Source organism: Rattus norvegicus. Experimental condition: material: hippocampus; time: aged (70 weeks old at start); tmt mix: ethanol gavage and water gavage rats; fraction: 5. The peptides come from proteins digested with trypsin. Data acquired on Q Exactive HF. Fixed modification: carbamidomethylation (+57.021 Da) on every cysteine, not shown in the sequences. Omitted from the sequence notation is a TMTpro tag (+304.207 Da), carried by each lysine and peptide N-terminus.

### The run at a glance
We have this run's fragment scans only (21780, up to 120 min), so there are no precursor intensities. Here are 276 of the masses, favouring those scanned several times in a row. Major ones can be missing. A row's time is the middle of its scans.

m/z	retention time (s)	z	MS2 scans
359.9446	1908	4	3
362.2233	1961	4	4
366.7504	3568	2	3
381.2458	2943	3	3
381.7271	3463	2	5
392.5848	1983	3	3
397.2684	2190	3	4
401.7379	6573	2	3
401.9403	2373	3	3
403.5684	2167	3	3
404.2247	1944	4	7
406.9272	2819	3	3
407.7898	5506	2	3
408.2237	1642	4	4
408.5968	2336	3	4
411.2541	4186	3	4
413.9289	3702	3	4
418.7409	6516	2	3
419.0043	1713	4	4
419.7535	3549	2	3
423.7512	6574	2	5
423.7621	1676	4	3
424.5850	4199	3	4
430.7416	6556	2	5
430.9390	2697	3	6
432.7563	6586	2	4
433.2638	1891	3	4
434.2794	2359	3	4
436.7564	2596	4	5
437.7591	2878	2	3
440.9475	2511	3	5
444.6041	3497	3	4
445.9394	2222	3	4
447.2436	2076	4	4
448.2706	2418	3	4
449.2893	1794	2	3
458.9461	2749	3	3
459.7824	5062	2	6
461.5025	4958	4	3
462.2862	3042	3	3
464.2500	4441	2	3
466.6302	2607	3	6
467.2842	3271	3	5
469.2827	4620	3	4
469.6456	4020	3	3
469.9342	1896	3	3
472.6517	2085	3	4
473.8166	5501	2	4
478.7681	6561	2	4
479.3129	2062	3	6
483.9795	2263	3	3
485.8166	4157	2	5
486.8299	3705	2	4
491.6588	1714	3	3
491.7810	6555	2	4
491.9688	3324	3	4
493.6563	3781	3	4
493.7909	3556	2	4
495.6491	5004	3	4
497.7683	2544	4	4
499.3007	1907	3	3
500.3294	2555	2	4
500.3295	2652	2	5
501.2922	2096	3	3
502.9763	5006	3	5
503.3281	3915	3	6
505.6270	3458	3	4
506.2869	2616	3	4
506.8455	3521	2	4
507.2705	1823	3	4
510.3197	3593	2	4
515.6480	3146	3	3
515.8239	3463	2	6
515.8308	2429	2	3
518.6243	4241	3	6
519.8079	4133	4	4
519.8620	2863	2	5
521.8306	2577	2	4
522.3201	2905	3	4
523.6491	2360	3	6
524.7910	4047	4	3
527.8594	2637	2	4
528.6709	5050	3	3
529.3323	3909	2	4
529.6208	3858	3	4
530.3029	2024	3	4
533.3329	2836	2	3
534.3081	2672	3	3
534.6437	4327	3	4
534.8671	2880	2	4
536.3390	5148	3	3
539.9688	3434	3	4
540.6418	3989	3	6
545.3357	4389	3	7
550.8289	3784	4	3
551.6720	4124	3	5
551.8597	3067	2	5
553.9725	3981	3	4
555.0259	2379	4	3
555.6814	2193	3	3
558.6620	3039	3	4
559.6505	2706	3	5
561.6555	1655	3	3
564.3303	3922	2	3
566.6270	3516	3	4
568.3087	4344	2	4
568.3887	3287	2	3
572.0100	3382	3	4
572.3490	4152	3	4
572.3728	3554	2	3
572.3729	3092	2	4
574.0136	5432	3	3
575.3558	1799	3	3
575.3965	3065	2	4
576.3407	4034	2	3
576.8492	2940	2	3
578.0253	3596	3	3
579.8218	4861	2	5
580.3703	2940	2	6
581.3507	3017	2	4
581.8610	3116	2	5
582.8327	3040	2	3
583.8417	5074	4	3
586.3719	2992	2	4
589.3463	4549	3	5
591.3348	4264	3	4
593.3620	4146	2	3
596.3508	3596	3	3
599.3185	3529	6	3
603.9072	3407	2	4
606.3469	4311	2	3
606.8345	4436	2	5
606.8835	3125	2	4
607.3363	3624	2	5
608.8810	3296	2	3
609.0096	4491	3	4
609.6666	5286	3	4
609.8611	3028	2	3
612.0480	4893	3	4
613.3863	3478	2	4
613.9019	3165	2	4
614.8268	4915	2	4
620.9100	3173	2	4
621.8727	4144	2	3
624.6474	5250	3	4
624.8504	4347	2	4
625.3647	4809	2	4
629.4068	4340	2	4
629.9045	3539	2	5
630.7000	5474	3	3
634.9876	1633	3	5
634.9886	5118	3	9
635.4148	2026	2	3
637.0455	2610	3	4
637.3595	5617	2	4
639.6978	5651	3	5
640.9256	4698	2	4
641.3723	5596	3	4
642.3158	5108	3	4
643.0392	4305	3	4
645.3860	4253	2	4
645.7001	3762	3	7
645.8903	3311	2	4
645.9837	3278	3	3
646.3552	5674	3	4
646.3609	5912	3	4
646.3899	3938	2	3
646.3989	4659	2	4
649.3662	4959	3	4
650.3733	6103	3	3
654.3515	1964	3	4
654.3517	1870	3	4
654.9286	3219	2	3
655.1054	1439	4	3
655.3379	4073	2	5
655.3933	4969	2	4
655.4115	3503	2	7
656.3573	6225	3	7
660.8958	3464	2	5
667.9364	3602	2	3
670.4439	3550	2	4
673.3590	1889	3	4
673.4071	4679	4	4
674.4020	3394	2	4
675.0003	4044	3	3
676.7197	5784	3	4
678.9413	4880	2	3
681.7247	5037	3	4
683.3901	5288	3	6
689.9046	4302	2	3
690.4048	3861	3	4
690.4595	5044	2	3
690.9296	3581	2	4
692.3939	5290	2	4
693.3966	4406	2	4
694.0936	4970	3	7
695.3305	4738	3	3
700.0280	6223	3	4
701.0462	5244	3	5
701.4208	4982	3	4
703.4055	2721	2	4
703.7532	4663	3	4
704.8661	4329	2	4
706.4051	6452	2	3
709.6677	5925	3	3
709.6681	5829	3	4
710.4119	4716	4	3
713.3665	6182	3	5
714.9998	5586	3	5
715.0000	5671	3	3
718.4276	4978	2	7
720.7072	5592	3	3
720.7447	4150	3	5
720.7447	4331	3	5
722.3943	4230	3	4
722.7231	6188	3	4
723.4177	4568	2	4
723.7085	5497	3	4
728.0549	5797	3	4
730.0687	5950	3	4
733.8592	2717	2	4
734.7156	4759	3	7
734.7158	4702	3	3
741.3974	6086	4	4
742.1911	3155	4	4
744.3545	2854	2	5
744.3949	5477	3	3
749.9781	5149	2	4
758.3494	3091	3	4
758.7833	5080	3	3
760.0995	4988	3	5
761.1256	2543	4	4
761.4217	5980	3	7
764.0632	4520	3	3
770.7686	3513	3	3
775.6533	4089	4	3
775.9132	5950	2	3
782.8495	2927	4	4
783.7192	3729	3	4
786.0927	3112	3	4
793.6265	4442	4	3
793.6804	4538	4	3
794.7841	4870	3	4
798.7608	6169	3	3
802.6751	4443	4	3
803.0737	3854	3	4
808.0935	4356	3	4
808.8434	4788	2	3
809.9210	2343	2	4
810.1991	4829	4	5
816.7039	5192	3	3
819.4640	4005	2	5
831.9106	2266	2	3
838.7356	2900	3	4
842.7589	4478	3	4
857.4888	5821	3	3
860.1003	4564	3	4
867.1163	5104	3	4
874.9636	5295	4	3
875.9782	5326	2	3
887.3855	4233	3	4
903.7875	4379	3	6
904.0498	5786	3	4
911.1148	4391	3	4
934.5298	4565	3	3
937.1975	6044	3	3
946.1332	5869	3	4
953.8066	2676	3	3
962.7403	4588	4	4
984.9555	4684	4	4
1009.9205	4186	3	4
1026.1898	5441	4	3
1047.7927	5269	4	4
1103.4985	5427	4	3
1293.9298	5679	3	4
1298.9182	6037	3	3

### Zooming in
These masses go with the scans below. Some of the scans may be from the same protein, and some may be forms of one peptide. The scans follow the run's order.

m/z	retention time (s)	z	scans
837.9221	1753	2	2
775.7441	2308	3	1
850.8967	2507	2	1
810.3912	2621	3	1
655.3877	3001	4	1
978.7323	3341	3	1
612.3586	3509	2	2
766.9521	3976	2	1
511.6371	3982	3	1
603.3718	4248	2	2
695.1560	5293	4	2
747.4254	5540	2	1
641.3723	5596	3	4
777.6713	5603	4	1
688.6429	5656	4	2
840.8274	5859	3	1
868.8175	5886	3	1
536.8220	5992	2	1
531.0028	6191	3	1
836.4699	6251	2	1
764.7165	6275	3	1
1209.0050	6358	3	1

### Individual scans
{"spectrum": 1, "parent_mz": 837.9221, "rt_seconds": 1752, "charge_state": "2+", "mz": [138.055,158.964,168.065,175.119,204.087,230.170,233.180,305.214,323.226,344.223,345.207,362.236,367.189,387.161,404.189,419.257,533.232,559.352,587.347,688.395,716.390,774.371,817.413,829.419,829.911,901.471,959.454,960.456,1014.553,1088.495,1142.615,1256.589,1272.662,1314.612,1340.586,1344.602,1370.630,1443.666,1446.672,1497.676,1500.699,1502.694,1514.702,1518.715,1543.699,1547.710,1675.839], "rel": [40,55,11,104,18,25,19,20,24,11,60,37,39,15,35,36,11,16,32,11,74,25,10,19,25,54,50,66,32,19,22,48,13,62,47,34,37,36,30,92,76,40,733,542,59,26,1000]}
Peaks accounted for:
y1 +R: 175.119
y3 +ND: 404.189
y4 +E: 533.232
y6 +LQ: 774.371
y8 +GQ: 959.454
y9 +E: 1088.495
y11 +PA: 1256.589
b1 +G: 362.236
b2 +G: 419.257
b4 +PA: 587.347
b5 +E: 716.390
b7 +GQ: 901.471
b8 +L: 1014.553
b9 +Q: 1142.615
y3-NH3: 387.161
a4: 559.352
a5: 688.395
whole tag: 305.214
Interpretation: GGPAEGQLQENDR
Certainty: 99%

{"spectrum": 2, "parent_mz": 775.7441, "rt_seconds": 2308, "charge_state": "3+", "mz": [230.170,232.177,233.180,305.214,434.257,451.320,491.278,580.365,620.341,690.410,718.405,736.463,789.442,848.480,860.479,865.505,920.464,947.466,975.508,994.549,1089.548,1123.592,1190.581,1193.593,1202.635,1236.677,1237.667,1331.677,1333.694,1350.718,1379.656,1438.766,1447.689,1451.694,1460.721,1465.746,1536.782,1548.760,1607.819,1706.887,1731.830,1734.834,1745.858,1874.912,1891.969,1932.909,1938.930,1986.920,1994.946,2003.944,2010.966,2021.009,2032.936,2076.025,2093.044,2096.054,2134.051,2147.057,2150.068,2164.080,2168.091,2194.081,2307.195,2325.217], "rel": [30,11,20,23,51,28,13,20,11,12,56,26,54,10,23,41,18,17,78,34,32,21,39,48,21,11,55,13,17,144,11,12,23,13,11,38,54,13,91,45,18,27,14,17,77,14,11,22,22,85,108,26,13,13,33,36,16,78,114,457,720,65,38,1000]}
Peaks accounted for:
y1 +K: 451.320
y2 +E: 580.365
y3 +R: 736.463
y4 +E: 865.505
y5 +E: 994.549
y6 +E: 1123.592
y7 +L: 1236.677
y8 +N: 1350.718
y9 +D: 1465.746
y10 +A: 1536.782
y11 +A: 1607.819
y12 +V: 1706.887
y14 +GQ: 1891.969
b1 +E: 434.257
b2 +G: 491.278
b4 +QV: 718.405
b5 +A: 789.442
b6 +A: 860.479
b7 +D: 975.508
b8 +N: 1089.548
b9 +L: 1202.635
b10 +E: 1331.677
b11 +E: 1460.721
b13 +ER: 1745.858
b14 +E: 1874.912
y4-NH3: 848.480
y8-NH3: 1333.694
a4: 690.410
precursor: 2325.217
whole tag: 305.214
Interpretation: EGQVAADNLEEEREK
Certainty: 99%

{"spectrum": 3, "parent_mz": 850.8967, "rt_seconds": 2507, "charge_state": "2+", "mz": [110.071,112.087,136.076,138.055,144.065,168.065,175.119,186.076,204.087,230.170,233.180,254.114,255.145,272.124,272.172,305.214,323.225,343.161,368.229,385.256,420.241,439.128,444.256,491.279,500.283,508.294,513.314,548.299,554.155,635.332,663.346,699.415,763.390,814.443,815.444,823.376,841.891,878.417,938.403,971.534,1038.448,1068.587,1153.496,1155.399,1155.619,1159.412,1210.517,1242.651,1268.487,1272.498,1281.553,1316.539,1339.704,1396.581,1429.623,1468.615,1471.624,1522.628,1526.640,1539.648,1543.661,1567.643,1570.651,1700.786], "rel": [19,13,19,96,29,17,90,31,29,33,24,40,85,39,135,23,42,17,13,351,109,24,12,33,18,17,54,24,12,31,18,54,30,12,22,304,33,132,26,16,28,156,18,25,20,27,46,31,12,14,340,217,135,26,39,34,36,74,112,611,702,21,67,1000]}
Peaks accounted for:
y1 +R: 175.119
y2 +P: 272.172
y3 +I: 385.256
y4 +D: 500.283
y5 +Y: 663.346
y6 +C: 823.376
y7 +D: 938.403
y9 +SQ: 1153.496
y10 +G: 1210.517
y11 +A: 1281.553
b1 +D: 420.241
b2 +A: 491.279
b3 +G: 548.299
b4 +S: 635.332
b5 +Q: 763.390
b6 +D: 878.417
b7 +C: 1038.448
b9 +YD: 1316.539
b10 +I: 1429.623
y2-NH3: 255.145
y3-NH3: 368.229
precursor-H2O++: 841.891
precursor: 1700.786
int. DCY: 439.128
int. DCYD: 554.155
immonium R-NH3: 112.087
immonium Y: 136.076
whole tag: 305.214
Interpretation: DAGSQDCYDIPR
Certainty: 99%

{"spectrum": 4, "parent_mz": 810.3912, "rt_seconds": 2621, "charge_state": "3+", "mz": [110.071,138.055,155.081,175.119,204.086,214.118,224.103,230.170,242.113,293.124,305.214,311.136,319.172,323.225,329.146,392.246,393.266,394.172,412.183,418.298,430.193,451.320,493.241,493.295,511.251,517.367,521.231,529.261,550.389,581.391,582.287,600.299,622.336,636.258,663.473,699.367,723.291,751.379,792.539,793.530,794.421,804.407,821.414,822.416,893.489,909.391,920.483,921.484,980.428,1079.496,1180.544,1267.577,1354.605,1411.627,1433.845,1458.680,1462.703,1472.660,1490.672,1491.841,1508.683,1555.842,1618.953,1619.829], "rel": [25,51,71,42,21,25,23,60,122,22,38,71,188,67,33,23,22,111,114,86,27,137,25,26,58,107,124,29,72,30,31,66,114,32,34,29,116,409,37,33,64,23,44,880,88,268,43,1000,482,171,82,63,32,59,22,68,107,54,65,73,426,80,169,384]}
Peaks accounted for:
y1 +R: 175.119
y3 +GS: 319.172
y5 +SD: 521.231
y6 +D: 636.258
y7 +S: 723.291
y9 +VS: 909.391
y10 +A: 980.428
y11 +V: 1079.496
y12 +T: 1180.544
y13 +S: 1267.577
y14 +S: 1354.605
y15 +G: 1411.627
y16 +P: 1508.683
b1 +S: 392.246
b2 +T: 493.295
b3 +E: 622.336
b4 +E: 751.379
b5 +A: 822.416
b6 +V: 921.484
y16-H2O: 1490.672
b5-H2O: 804.407
a5: 794.421
a6: 893.489
int. PG: 155.081
int. PGS-H2O: 224.103
int. PGS: 242.113
int. PGSS: 329.146
int. PGSST: 430.193
int. PGSSTV: 529.261
whole tag: 305.214
Interpretation: STEEAVPGSSTVAVSSDSDGSR
Certainty: 99%

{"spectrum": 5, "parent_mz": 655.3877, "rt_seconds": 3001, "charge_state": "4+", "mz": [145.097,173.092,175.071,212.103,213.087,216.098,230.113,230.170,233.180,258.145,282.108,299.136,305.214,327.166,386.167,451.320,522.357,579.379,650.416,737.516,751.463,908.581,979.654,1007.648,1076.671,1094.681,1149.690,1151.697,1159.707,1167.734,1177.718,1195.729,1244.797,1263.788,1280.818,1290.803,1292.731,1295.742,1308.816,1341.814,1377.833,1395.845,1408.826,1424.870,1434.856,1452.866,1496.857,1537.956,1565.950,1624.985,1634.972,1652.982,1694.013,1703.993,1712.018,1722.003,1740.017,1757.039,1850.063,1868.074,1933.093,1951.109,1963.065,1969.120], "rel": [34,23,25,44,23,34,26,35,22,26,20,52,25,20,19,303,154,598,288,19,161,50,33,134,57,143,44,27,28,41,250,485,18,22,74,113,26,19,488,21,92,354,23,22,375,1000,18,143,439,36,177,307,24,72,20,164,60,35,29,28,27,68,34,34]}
Peaks accounted for:
y1 +K: 451.320
y2 +A: 522.357
y3 +G: 579.379
y4 +A: 650.416
y5 +T: 751.463
b1 +K: 737.516
b3 +GN: 908.581
b4 +V: 1007.648
b5 +S: 1094.681
b6 +T: 1195.729
b7 +I: 1308.816
b8 +S: 1395.845
b9 +G: 1452.866
b10 +L: 1565.950
b11 +S: 1652.982
b12 +S: 1740.017
b13 +Q: 1868.074
b14 +T: 1969.120
b5-H2O: 1076.671
b6-H2O: 1177.718
b7-H2O: 1290.803
b8-H2O: 1377.833
b9-H2O: 1434.856
b11-H2O: 1634.972
b12-H2O: 1722.003
b13-H2O: 1850.063
b14-H2O: 1951.109
a4: 979.654
a6: 1167.734
a7: 1280.818
a9: 1424.870
a10: 1537.956
a11: 1624.985
a12: 1712.018
int. TA-CO: 145.097
int. TA: 173.092
int. SS: 175.071
int. QT-H2O: 212.103
int. SQ: 216.098
int. QT: 230.113
int. ISG: 258.145
whole tag: 305.214
Interpretation: KGNVSTISGLSSQTAGAK
Certainty: 99%

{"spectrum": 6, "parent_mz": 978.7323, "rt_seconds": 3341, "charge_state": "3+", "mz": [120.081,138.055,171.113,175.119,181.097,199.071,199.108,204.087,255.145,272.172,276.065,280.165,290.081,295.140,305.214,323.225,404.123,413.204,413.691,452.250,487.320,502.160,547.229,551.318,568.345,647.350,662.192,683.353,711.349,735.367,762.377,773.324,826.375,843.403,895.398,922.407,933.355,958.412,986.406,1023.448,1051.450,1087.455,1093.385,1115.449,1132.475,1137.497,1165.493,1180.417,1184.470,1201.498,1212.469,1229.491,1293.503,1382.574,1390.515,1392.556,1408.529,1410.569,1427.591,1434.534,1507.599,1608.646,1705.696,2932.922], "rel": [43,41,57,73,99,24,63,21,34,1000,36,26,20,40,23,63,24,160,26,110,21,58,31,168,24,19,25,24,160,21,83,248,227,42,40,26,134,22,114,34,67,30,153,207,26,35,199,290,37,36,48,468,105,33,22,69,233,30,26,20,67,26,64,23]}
Peaks accounted for:
y1 +R: 175.119
y2 +P: 272.172
y4 +CD: 547.229
y6 +PE: 773.324
y7 +C: 933.355
y8 +C: 1093.385
y9 +S: 1180.417
y10 +L: 1293.503
y11 +D: 1408.529
y12 +V: 1507.599
y13 +T: 1608.646
y14 +P: 1705.696
b1 +M[Oxidation]: 452.250
b2 +V: 551.318
b3 +C: 711.349
b4 +D: 826.375
b5 +C: 986.406
b6 +E: 1115.449
b7 +N: 1229.491
b9 +PT: 1427.591
y2-NH3: 255.145
y11-H2O: 1390.515
b2-CH4SO: 487.320
b3-CH4SO: 647.350
b4-CH4SO: 762.377
b5-CH4SO: 922.407
b6-CH4SO: 1051.450
b7-CH4SO: 1165.493
b7-NH3: 1212.469
b9-NH3: 1410.569
a3: 683.353
a5: 958.412
a6: 1087.455
a7: 1201.498
int. PT-CO: 171.113
int. PT-H2O: 181.097
int. PT: 199.108
int. CD: 276.065
int. CE: 290.081
int. CEN: 404.123
int. PTVD: 413.204
int. PECD: 502.160
whole tag: 305.214
Interpretation: M[Oxidation]VCDCENPTVDLSCCPECDPR
Certainty: 99%

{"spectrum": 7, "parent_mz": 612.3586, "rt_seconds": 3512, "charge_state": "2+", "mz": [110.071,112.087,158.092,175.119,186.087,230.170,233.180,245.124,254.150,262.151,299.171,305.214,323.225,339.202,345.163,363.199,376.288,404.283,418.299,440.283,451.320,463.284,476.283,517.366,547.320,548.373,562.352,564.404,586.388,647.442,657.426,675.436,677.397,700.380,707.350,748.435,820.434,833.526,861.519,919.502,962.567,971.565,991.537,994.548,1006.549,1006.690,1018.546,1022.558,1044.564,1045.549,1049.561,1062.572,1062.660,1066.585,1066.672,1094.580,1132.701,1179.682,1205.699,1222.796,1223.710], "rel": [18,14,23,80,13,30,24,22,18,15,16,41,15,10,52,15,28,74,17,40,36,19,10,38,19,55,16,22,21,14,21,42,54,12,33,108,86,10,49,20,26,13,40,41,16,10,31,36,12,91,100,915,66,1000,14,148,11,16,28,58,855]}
Peaks accounted for:
y1 +R: 175.119
y2 +S: 262.151
y3 +T: 363.199
y4 +L: 476.283
y5 +A: 547.320
y6 +C: 707.350
y7 +I: 820.434
b1 +V: 404.283
b2 +I: 517.366
b3 +C: 677.397
b4 +A: 748.435
b5 +L: 861.519
b6 +T: 962.567
y1-NH3: 158.092
y2-NH3: 245.124
a1: 376.288
a5: 833.526
precursor: 1223.710
immonium R-NH3: 112.087
whole tag: 305.214
Interpretation: VICALTSR
Certainty: 90%

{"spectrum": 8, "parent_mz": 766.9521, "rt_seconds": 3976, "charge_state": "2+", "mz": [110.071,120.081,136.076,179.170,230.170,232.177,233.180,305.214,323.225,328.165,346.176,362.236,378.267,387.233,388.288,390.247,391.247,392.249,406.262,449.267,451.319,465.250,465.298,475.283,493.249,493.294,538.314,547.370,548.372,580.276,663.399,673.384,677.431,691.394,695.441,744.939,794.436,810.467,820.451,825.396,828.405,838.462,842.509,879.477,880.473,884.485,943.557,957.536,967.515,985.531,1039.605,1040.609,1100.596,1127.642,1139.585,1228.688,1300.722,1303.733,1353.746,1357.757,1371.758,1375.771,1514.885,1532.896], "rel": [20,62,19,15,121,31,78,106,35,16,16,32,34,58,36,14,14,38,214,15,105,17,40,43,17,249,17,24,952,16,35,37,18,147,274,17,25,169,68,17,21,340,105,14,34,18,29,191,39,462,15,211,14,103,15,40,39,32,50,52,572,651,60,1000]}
Peaks accounted for:
y1 +K: 451.319
y2 +P: 548.372
y3 +F: 695.441
y4 +F: 842.509
y5 +T: 943.557
y6 +P: 1040.609
y7 +S: 1127.642
b1 +T: 406.262
b2 +S: 493.294
b4 +PT: 691.394
b5 +F: 838.462
b6 +F: 985.531
y3-H2O: 677.431
b2-H2O: 475.283
b4-H2O: 673.384
b5-H2O: 820.451
b6-H2O: 967.515
a1: 378.267
a2: 465.298
a4: 663.399
a5: 810.467
a6: 957.536
precursor: 1532.896
int. PTF-H2O: 328.165
int. PTF: 346.176
immonium F: 120.081
whole tag: 305.214
Interpretation: TSPTFFPK
Certainty: 99%

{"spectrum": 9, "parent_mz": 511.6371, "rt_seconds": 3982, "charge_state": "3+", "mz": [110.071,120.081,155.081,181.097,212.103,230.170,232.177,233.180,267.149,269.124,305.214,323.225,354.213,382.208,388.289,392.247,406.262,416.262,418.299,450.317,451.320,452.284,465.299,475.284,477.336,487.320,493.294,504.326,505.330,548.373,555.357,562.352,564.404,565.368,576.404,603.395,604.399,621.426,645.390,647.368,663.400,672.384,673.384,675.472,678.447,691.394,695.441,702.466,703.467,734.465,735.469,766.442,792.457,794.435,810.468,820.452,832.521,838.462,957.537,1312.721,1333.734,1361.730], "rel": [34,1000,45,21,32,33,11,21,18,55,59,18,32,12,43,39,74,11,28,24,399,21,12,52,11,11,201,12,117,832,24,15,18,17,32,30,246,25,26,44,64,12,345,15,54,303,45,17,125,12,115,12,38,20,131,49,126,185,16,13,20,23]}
Same neutral mass as scan 8, in a different charge state and at about the same time. Shared peaks include that scan's b1, b2, b4, b5, y1, y2 and y3.
Peaks accounted for:
y1 +K: 451.320
y2 +P: 548.373
y3 +F: 695.441
b1 +T: 406.262
b2 +S: 493.294
b4 +PT: 691.394
b5 +F: 838.462
b2-H2O: 475.284
b4-H2O: 673.384
b5-H2O: 820.452
a2: 465.299
a3: 562.352
a4: 663.400
a5: 810.468
immonium F: 120.081
whole tag: 305.214
Interpretation: TSPTFFPK
Certainty: 99%

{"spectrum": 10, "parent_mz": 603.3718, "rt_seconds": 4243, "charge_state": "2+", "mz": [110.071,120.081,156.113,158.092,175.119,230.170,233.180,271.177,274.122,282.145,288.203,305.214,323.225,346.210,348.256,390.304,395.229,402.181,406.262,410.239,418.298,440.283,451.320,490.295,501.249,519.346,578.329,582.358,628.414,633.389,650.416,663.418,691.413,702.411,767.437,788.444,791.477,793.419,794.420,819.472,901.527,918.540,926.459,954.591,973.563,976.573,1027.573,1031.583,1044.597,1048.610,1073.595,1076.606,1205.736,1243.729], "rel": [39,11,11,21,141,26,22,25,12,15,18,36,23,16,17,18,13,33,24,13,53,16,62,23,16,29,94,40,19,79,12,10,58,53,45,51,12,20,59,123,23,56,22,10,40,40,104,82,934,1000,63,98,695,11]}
Peaks accounted for:
y1 +R: 175.119
y2 +L: 288.203
y5 +LQV: 628.414
y6 +C: 788.444
b1 +L: 418.298
b2 +C: 578.329
b3 +L: 691.413
b4 +Q: 819.472
b5 +V: 918.540
y1-NH3: 158.092
y2-NH3: 271.177
a1: 390.304
a3: 663.418
a4: 791.477
precursor: 1205.736
whole tag: 305.214
Interpretation: LCLQVLR
Certainty: 99%

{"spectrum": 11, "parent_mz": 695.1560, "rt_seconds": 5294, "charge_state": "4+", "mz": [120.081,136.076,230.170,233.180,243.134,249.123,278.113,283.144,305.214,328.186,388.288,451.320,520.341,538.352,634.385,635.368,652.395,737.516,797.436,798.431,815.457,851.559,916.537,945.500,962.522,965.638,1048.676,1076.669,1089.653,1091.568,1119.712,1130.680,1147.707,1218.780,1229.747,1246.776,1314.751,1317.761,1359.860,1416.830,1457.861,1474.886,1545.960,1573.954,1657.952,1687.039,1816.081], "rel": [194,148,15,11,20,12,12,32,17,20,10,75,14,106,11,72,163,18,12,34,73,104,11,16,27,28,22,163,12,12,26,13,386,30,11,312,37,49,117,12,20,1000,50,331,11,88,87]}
Peaks accounted for:
y1 +K: 451.320
y2 +S: 538.352
y3 +N: 652.395
y4 +Y: 815.457
y5 +F: 962.522
y6 +E: 1091.568
b1 +K: 737.516
b2 +N: 851.559
b4 +PQ: 1076.669
b5 +A: 1147.707
b6 +V: 1246.776
b7 +L: 1359.860
b8 +D: 1474.886
b9 +V: 1573.954
b10 +L: 1687.039
b11 +E: 1816.081
y2-H2O: 520.341
y3-H2O: 634.385
y3-NH3: 635.368
y4-NH3: 798.431
y5-NH3: 945.500
b5-NH3: 1130.680
b6-NH3: 1229.747
b8-NH3: 1457.861
a4: 1048.676
a5: 1119.712
a6: 1218.780
a9: 1545.960
int. LE: 243.134
int. YN: 278.113
int. VLD: 328.186
immonium F: 120.081
immonium Y: 136.076
whole tag: 305.214
Interpretation: KNPQAVLDVLEFYNSK
Certainty: 99%

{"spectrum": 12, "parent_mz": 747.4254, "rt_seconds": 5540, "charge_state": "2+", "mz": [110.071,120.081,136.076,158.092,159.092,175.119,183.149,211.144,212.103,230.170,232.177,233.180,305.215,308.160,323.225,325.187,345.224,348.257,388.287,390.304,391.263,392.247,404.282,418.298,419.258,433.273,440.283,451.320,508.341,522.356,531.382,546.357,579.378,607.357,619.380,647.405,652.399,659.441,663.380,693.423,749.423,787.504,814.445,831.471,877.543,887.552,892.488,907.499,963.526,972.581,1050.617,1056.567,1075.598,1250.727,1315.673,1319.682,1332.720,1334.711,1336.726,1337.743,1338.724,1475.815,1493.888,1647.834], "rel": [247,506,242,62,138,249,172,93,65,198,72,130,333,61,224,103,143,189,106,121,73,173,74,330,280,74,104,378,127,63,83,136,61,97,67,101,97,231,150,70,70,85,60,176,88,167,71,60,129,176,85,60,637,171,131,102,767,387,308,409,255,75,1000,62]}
Peaks accounted for:
y1 +R: 175.119
y3 +GL: 345.224
y7: 831.471
y9 +PF: 1075.598
b1 +N: 419.258
b3 +PF: 663.380
b5 +PF: 907.499
y1-NH3: 158.092
y7-NH3: 814.445
a1: 391.263
immonium F: 120.081
whole tag: 305.215
Interpretation: NPFPFLEGLR
Certainty: 98%

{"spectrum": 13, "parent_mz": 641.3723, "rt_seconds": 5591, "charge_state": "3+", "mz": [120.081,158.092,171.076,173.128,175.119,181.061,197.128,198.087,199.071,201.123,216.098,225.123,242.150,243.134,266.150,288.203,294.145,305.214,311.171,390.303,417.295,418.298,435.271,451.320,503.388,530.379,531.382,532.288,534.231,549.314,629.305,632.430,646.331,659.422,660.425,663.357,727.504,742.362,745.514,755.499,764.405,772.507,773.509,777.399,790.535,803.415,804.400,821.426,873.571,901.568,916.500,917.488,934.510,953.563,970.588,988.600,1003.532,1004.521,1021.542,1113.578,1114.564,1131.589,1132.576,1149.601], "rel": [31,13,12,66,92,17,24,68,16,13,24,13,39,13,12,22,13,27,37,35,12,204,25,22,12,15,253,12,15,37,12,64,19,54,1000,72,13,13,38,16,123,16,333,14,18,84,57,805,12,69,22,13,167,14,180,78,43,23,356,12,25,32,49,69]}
Peaks accounted for:
y1 +R: 175.119
y2 +L: 288.203
y3 +F: 435.271
y4 +N: 549.314
y5 +N: 663.357
y6 +T: 764.405
y7 +G: 821.426
y8 +I: 934.510
y9 +S: 1021.542
y10 +Q: 1149.601
b1 +L: 418.298
b2 +L: 531.382
b3 +E: 660.425
b4 +L: 773.509
b5 +Q: 901.568
b6 +S: 988.600
y1-NH3: 158.092
y4-NH3: 532.288
y5-NH3: 646.331
y7-H2O: 803.415
y7-NH3: 804.400
y8-H2O: 916.500
y8-NH3: 917.488
y9-H2O: 1003.532
y9-NH3: 1004.521
y10-H2O: 1131.589
y10-NH3: 1132.576
b4-H2O: 755.499
b6-H2O: 970.588
a1: 390.303
a2: 503.388
a3: 632.430
a4: 745.514
a5: 873.571
int. SI-CO: 173.128
int. QS-H2O: 198.087
int. SI: 201.123
int. QS: 216.098
int. LE-H2O: 225.123
int. LQ: 242.150
int. LE: 243.134
immonium F: 120.081
whole tag: 305.214
Interpretation: LLELQSIGTNNFLR
Certainty: 99%

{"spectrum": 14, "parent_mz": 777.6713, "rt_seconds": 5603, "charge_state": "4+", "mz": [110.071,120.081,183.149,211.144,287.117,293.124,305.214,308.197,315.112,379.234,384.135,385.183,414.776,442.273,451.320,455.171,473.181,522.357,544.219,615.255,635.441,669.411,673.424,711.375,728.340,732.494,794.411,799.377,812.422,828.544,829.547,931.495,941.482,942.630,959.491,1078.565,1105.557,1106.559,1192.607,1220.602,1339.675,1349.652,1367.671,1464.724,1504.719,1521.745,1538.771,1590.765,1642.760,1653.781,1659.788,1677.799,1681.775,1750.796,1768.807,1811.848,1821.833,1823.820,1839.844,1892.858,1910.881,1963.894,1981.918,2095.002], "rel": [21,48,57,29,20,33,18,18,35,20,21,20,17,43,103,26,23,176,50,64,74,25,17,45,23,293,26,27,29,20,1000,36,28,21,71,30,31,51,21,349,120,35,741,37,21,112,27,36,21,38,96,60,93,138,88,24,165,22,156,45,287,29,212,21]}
Peaks accounted for:
y1 +K: 451.320
y2 +A: 522.357
y3 +I: 635.441
y4 +P: 732.494
y5 +P: 829.547
y6 +L: 942.630
b1 +H: 442.273
b4 +GPD: 711.375
b5 +T: 812.422
b6 +F: 959.491
b7 +F: 1106.559
b8 +N: 1220.602
b9 +F: 1367.671
b10 +P: 1464.724
b11 +G: 1521.745
b12 +C: 1681.775
b13 +S: 1768.807
b14 +A: 1839.844
b15 +A: 1910.881
b16 +A: 1981.918
b17 +I: 2095.002
b5-H2O: 794.411
b6-H2O: 941.482
b9-H2O: 1349.652
b11-NH3: 1504.719
b13-H2O: 1750.796
b14-H2O: 1821.833
b15-H2O: 1892.858
b16-H2O: 1963.894
a6: 931.495
a7: 1078.565
a8: 1192.607
a9: 1339.675
a12: 1653.781
a14: 1811.848
int. LP-CO: 183.149
int. LP: 211.144
int. LPP: 308.197
int. PGC: 315.112
int. ALPP: 379.234
int. PGCSA: 473.181
int. PGCSAA: 544.219
immonium H: 110.071
immonium F: 120.081
whole tag: 305.214
Interpretation: HGPDTFFNFPGCSAAAIALPPIAK
Certainty: 99%

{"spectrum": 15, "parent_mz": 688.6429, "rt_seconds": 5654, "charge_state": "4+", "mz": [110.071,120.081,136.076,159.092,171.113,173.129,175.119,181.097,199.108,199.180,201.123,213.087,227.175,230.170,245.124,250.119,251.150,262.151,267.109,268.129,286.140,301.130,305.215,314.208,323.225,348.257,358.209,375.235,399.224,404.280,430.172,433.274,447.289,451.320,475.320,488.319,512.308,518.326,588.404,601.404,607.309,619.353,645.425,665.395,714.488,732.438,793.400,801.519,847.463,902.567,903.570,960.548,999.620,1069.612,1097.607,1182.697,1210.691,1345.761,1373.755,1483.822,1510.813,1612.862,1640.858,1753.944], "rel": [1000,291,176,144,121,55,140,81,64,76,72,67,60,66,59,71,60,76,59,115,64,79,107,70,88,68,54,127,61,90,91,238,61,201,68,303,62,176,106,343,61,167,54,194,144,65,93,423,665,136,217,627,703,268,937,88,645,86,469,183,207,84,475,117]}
Peaks accounted for:
y1 +R: 175.119
y2 +S: 262.151
y3 +L: 375.235
y4 +I: 488.319
y5 +L: 601.404
y6 +L: 714.488
y7 +S: 801.519
y8 +T: 902.567
y9 +P: 999.620
b1 +Q: 433.274
b2 +W: 619.353
b3 +L: 732.438
b4 +D: 847.463
b5 +L: 960.548
b6 +H: 1097.607
b7 +L: 1210.691
b8 +Y: 1373.755
b9 +H: 1510.813
y2-NH3: 245.124
y3-NH3: 358.209
a6: 1069.612
a7: 1182.697
a8: 1345.761
int. PT-CO: 171.113
int. SL-CO: 173.129
int. PT-H2O: 181.097
int. PT: 199.108
int. LL-CO: 199.180
int. SL: 201.123
int. LL: 227.175
int. LH: 251.150
int. HE: 267.109
int. PTS-H2O: 268.129
int. PTS: 286.140
int. YH: 301.130
int. SLL: 314.208
int. IPTS: 399.224
int. YHE: 430.172
int. PTSLL: 512.308
immonium H: 110.071
immonium Y: 136.076
immonium W: 159.092
whole tag: 305.215
Interpretation: QWLDLHLYHEIPTSLLILSR
Certainty: 99%

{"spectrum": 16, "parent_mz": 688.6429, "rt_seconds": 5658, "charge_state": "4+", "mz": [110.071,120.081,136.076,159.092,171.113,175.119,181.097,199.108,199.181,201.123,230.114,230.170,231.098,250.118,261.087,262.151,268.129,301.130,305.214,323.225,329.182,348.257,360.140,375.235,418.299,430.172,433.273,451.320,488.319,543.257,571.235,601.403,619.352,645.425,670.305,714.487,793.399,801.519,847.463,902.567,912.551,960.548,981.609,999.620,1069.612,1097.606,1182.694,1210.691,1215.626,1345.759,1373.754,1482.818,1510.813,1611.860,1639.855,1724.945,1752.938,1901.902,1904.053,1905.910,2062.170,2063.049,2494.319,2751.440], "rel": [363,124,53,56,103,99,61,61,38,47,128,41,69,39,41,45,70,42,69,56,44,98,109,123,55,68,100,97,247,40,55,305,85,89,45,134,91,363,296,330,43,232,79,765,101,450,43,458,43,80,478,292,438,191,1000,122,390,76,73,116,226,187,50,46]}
Same precursor as scan 15 and at about the same time. Recurring here: that scan's y2, y3, y4, y5, y6, y7, y8 and y9.
Peaks accounted for:
y1 +R: 175.119
y2 +S: 262.151
y3 +L: 375.235
y4 +I: 488.319
y5 +L: 601.403
y6 +L: 714.487
y7 +S: 801.519
y8 +T: 902.567
y9 +P: 999.620
b1 +Q: 433.273
b2 +W: 619.352
b4 +LD: 847.463
b5 +L: 960.548
b6 +H: 1097.606
b7 +L: 1210.691
b8 +Y: 1373.754
b9 +H: 1510.813
b10 +E: 1639.855
b11 +I: 1752.938
y9-H2O: 981.609
a6: 1069.612
a7: 1182.694
a8: 1345.759
a9: 1482.818
a10: 1611.860
a11: 1724.945
int. PT-CO: 171.113
int. PT-H2O: 181.097
int. PT: 199.108
int. SL: 201.123
int. YH: 301.130
int. YHE: 430.172
int. LYHE: 543.257
immonium H: 110.071
immonium Y: 136.076
immonium W: 159.092
whole tag: 305.214
Interpretation: QWLDLHLYHEIPTSLLILSR
Certainty: 99%

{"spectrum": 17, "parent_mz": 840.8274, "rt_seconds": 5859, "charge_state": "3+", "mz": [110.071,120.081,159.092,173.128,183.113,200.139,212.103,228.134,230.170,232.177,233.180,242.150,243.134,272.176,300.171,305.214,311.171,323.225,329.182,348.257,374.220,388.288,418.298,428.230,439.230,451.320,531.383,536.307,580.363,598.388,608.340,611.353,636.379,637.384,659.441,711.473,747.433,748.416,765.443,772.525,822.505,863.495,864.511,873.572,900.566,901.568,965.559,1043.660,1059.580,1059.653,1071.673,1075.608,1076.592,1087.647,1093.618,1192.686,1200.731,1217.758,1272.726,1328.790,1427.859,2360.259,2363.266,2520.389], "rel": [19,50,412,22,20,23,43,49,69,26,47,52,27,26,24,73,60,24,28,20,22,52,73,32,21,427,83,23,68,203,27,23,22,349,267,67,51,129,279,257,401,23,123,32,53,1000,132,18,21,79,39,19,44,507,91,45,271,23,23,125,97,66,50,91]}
Peaks accounted for:
y1 +K: 451.320
y2 +E: 580.363
y3 +G: 637.384
y4 +Q: 765.443
y5 +V: 864.511
y6 +T: 965.559
y7 +Q: 1093.618
y8 +V: 1192.686
b1 +L: 418.298
b2 +L: 531.383
b3 +Q: 659.441
b4 +L: 772.525
b5 +E: 901.568
b6 +W: 1087.647
b7 +L: 1200.731
b8 +Q: 1328.790
b9 +V: 1427.859
y4-H2O: 747.433
y4-NH3: 748.416
y4-H2O++: 374.220
y7-H2O: 1075.608
y7-NH3: 1076.592
a5: 873.572
a6: 1059.653
int. QV-CO: 200.139
int. QV: 228.134
int. LQ: 242.150
int. LE: 243.134
int. WL-CO: 272.176
int. WL: 300.171
int. VQT-H2O: 311.171
int. VQT: 329.182
int. WLQ: 428.230
immonium W: 159.092
whole tag: 305.214
Interpretation: LLQLEWLQVQTVQGEK
Certainty: 99%

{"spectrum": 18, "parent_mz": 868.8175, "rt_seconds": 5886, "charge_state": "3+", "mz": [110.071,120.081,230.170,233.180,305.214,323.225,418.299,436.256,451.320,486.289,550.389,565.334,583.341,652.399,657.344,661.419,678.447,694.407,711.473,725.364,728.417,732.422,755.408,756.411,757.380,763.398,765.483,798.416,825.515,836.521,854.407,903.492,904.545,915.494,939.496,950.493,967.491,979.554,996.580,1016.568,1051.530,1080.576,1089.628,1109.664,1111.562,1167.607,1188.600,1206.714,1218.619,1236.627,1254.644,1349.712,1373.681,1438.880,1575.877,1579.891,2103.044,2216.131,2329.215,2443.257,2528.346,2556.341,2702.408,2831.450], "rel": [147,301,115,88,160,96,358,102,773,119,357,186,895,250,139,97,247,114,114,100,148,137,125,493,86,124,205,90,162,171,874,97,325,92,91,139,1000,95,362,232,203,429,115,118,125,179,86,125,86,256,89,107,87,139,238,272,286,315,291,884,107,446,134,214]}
Peaks accounted for:
y1 +K: 451.320
y2 +V: 550.389
y3 +Q: 678.447
y4 +F: 825.515
y6 +GN: 996.580
y7 +I: 1109.664
b1 +I: 418.299
b2 +M[Oxidation]: 565.334
b3 +C: 725.364
b4 +E: 854.407
b5 +I: 967.491
b6 +L: 1080.576
b7 +S: 1167.607
b8 +S: 1254.644
y3-NH3: 661.419
y6-NH3: 979.554
b5-CH4SO: 903.492
b8-H2O: 1236.627
b9-H2O: 1349.712
a5: 939.496
immonium F: 120.081
whole tag: 305.214
Interpretation: IM[Oxidation]CEILSSLQIGNFQVK
Certainty: 99%

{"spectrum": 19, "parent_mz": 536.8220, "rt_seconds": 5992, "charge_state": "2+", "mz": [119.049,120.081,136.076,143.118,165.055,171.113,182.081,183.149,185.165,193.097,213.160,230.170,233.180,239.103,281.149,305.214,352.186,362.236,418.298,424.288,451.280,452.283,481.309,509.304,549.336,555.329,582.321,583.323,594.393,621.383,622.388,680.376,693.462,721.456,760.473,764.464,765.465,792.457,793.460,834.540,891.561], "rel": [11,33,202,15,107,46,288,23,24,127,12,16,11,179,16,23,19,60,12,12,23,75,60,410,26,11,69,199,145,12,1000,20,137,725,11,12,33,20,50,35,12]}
Peaks accounted for:
y1 +Y: 182.081
y2 +G: 239.103
y3 +I: 352.186
b1 +G: 362.236
b2 +F: 509.304
b3 +L: 622.388
b4 +V: 721.456
b5 +I: 834.540
b6 +G: 891.561
a2: 481.309
a3: 594.393
a4: 693.462
int. IG-CO: 143.118
int. IG: 171.113
int. LV-CO: 185.165
int. LV: 213.160
immonium F: 120.081
immonium Y: 136.076
whole tag: 305.214
Interpretation: GFLVIGY
Certainty: 95%

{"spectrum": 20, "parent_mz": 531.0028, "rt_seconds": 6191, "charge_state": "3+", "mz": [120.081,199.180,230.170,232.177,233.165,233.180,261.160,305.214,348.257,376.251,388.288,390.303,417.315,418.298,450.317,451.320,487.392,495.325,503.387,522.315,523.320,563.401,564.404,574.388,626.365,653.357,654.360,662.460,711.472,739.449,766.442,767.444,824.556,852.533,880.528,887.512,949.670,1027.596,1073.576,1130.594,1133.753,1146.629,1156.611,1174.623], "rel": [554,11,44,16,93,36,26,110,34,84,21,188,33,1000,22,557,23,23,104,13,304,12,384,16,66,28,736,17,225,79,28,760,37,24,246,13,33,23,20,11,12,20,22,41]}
Peaks accounted for:
y1 +K: 451.320
y2 +L: 564.404
y3 +F: 711.472
y4 +L: 824.556
b1 +A: 376.251
b2 +F: 523.320
b3 +M: 654.360
b4 +L: 767.444
b5 +L: 880.528
b6 +F: 1027.596
a1: 348.257
a2: 495.325
a3: 626.365
a4: 739.449
a5: 852.533
int. LF-CO: 233.165
int. LF: 261.160
immonium F: 120.081
whole tag: 305.214
Interpretation: AFMLLFLK
Certainty: 99%

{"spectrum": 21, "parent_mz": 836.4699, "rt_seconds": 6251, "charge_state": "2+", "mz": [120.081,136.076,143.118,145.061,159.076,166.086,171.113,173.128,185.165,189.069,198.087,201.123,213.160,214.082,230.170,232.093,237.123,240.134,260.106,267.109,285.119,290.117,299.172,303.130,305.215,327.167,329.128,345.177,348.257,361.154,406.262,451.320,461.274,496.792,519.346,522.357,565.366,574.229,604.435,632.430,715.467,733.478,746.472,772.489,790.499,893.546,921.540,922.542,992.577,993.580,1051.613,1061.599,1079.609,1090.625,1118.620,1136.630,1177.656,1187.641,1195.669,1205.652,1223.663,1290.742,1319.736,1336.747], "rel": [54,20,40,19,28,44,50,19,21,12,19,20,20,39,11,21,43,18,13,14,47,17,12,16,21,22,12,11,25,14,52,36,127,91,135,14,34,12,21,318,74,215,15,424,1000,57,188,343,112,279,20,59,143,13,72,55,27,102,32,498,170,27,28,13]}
Peaks accounted for:
y1 +F: 166.086
y2 +A: 237.123
b1 +T: 406.262
b2 +L: 519.346
b3 +I: 632.430
b4 +T: 733.478
b5 +G: 790.499
b6 +M: 921.540
b7 +A: 992.577
b8 +S: 1079.609
b9 +G: 1136.630
b10 +S: 1223.663
b11 +I: 1336.747
b4-H2O: 715.467
b5-H2O: 772.489
b8-H2O: 1061.599
b9-H2O: 1118.620
b10-H2O: 1205.652
a3: 604.435
a6: 893.546
a8: 1051.613
a10: 1195.669
int. VA-CO: 143.118
int. SG: 145.061
int. TG: 159.076
int. VA: 171.113
int. SI-CO: 173.128
int. IV-CO: 185.165
int. GM: 189.069
int. SI: 201.123
int. IV: 213.160
int. SGS-H2O: 214.082
int. SGS: 232.093
int. GMA: 260.106
int. TGM: 290.117
int. ASGS: 303.130
int. SGSI: 345.177
int. TGMA: 361.154
immonium F: 120.081
whole tag: 305.215
Interpretation: TLITGMASGSIVAF
Certainty: 99%

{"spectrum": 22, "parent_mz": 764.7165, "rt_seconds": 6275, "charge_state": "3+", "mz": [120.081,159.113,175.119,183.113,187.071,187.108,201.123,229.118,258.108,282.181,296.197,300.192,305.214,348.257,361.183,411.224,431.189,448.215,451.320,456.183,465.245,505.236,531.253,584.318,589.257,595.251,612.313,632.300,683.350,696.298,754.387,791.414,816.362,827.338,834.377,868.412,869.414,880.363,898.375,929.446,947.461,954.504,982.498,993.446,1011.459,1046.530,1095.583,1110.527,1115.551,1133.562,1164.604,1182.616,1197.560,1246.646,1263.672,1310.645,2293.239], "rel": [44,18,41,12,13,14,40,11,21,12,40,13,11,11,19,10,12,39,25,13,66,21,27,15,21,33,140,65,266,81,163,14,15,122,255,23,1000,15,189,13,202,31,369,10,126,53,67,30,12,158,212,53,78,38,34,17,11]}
Peaks accounted for:
y1 +R: 175.119
y3 +GE: 361.183
y4 +S: 448.215
y5 +M[Oxidation]: 595.251
y6 +T: 696.298
y7 +M: 827.338
y8 +A: 898.375
y9 +L: 1011.459
y10 +V: 1110.527
y11 +S: 1197.560
y12 +I: 1310.645
b1 +C: 465.245
b2 +F: 612.313
b3 +A: 683.350
b4 +A: 754.387
b5 +D: 869.414
b6 +I: 982.498
b7 +I: 1095.583
b8 +S: 1182.616
y4-NH3: 431.189
y5-CH4SO: 531.253
y6-CH4SO: 632.300
y8-CH4SO: 834.377
y8-H2O: 880.363
y9-CH4SO: 947.461
y9-H2O: 993.446
y10-CH4SO: 1046.530
y11-CH4SO: 1133.562
y12-CH4SO: 1246.646
b8-H2O: 1164.604
b9-H2O: 1263.672
a2: 584.318
a6: 954.504
int. SV-CO: 159.113
int. IS-H2O: 183.113
int. AD: 187.071
int. SV: 187.108
int. IS: 201.123
int. DI: 229.118
int. AAD: 258.108
int. ISV-H2O: 282.181
int. ISV: 300.192
immonium F: 120.081
whole tag: 305.214
Interpretation: CFAADIISVLAMTM[Oxidation]SGER
Certainty: 99%

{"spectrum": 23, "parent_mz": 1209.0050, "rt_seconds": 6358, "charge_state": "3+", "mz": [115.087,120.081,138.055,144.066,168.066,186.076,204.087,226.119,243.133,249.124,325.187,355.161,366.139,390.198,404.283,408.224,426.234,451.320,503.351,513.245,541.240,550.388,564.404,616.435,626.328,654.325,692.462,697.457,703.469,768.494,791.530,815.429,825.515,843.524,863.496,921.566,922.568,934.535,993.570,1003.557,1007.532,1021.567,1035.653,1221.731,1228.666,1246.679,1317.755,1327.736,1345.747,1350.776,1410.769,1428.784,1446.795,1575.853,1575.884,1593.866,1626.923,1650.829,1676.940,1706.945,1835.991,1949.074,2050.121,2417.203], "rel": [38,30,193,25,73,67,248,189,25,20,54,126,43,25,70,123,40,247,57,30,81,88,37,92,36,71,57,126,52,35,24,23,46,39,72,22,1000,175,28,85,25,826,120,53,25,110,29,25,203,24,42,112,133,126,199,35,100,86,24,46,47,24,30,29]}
Peaks accounted for:
y1 +K: 451.320
y2 +V: 550.388
y3 +F: 697.457
y4 +A: 768.494
y5 +G: 825.515
y6 +P: 922.568
y7 +L: 1035.653
y8 +W: 1221.731
y9 +E: 1350.776
y11 +PQ: 1575.884
y12 +T: 1676.940
b1 +V: 404.283
b2 +V: 503.351
b3 +L: 616.435
b4 +S: 703.469
b5 +C: 863.496
b6 +A: 934.535
b7 +S: 1021.567
b9 +PQ: 1246.679
b10 +V: 1345.747
b11 +T: 1446.795
b12 +F: 1593.866
b13 +L: 1706.945
b14 +E: 1835.991
b15 +L: 1949.074
b16 +T: 2050.121
b7-H2O: 1003.557
b9-H2O: 1228.666
b10-H2O: 1327.736
b11-H2O: 1428.784
b12-H2O: 1575.853
a7: 993.570
a10: 1317.755
int. PQ: 226.119
int. LE: 243.133
int. TF: 249.124
int. PQV: 325.187
int. PQE: 355.161
int. PQVT: 426.234
int. PQEW: 541.240
int. PQEWL: 654.325
immonium F: 120.081
Interpretation: VVLSCASPQVTFLELTPQEWLPGAFVK
Certainty: 99%

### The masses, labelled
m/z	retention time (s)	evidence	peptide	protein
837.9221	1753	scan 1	GGPAEGQLQENDR	Tjp1
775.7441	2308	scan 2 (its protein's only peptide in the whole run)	EGQVAADNLEEEREK	Map9 (rests on one peptide)
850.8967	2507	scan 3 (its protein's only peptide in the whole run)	DAGSQDCYDIPR	Gab1 (rests on one peptide)
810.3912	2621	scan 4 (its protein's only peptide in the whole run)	STEEAVPGSSTVAVSSDSDGSR	Ep400 (rests on one peptide)
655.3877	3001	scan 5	KGNVSTISGLSSQTAGAK	Nbea
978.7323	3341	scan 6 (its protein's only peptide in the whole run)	M[Oxidation]VCDCENPTVDLSCCPECDPR	Nell2 (rests on one peptide)
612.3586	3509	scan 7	VICALTSR	Ralgapb
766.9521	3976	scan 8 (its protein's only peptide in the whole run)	TSPTFFPK	Gaa (rests on one peptide)
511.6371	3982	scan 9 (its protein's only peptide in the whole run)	TSPTFFPK	Gaa (rests on one peptide)
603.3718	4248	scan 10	LCLQVLR	Ralgapb
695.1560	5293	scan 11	KNPQAVLDVLEFYNSK	Pak1
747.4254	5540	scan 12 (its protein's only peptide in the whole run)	NPFPFLEGLR	Sp100 (rests on one peptide)
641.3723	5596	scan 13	LLELQSIGTNNFLR	Letm1
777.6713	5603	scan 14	HGPDTFFNFPGCSAAAIALPPIAK	Nbea
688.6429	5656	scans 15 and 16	QWLDLHLYHEIPTSLLILSR	Letm1
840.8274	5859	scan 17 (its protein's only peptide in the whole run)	LLQLEWLQVQTVQGEK	Fam217b (rests on one peptide)
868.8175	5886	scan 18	IM[Oxidation]CEILSSLQIGNFQVK	Hars1
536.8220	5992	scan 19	GFLVIGY	Nbea
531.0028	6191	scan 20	AFMLLFLK	Nbea
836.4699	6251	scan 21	TLITGMASGSIVAF	Nbea
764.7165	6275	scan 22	CFAADIISVLAMTM[Oxidation]SGER	Psmd2
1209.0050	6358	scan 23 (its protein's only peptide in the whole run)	VVLSCASPQVTFLELTPQEWLPGAFVK	Pyroxd2 (rests on one peptide)

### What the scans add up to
- Scans 5, 14, 19, 20 and 21: 5 peptides of Neurobeachin (Nbea, A0A8I6AP41). These scans cover residues 219-242, 542-548, 674-681, 970-987 and 2928-2941 of its 2956 residues.
- Scans 7 and 10: 2 peptides of Ral GTPase-activating protein subunit beta (Ralgapb, P86410). These scans cover residues 140-146 and 240-247 of its 1484 residues.
- Scans 13, 15 and 16: 2 peptides of Mitochondrial proton/calcium exchanger protein (Letm1, Q5XIN6). These scans cover residues 331-344 and 399-418 of its 739 residues.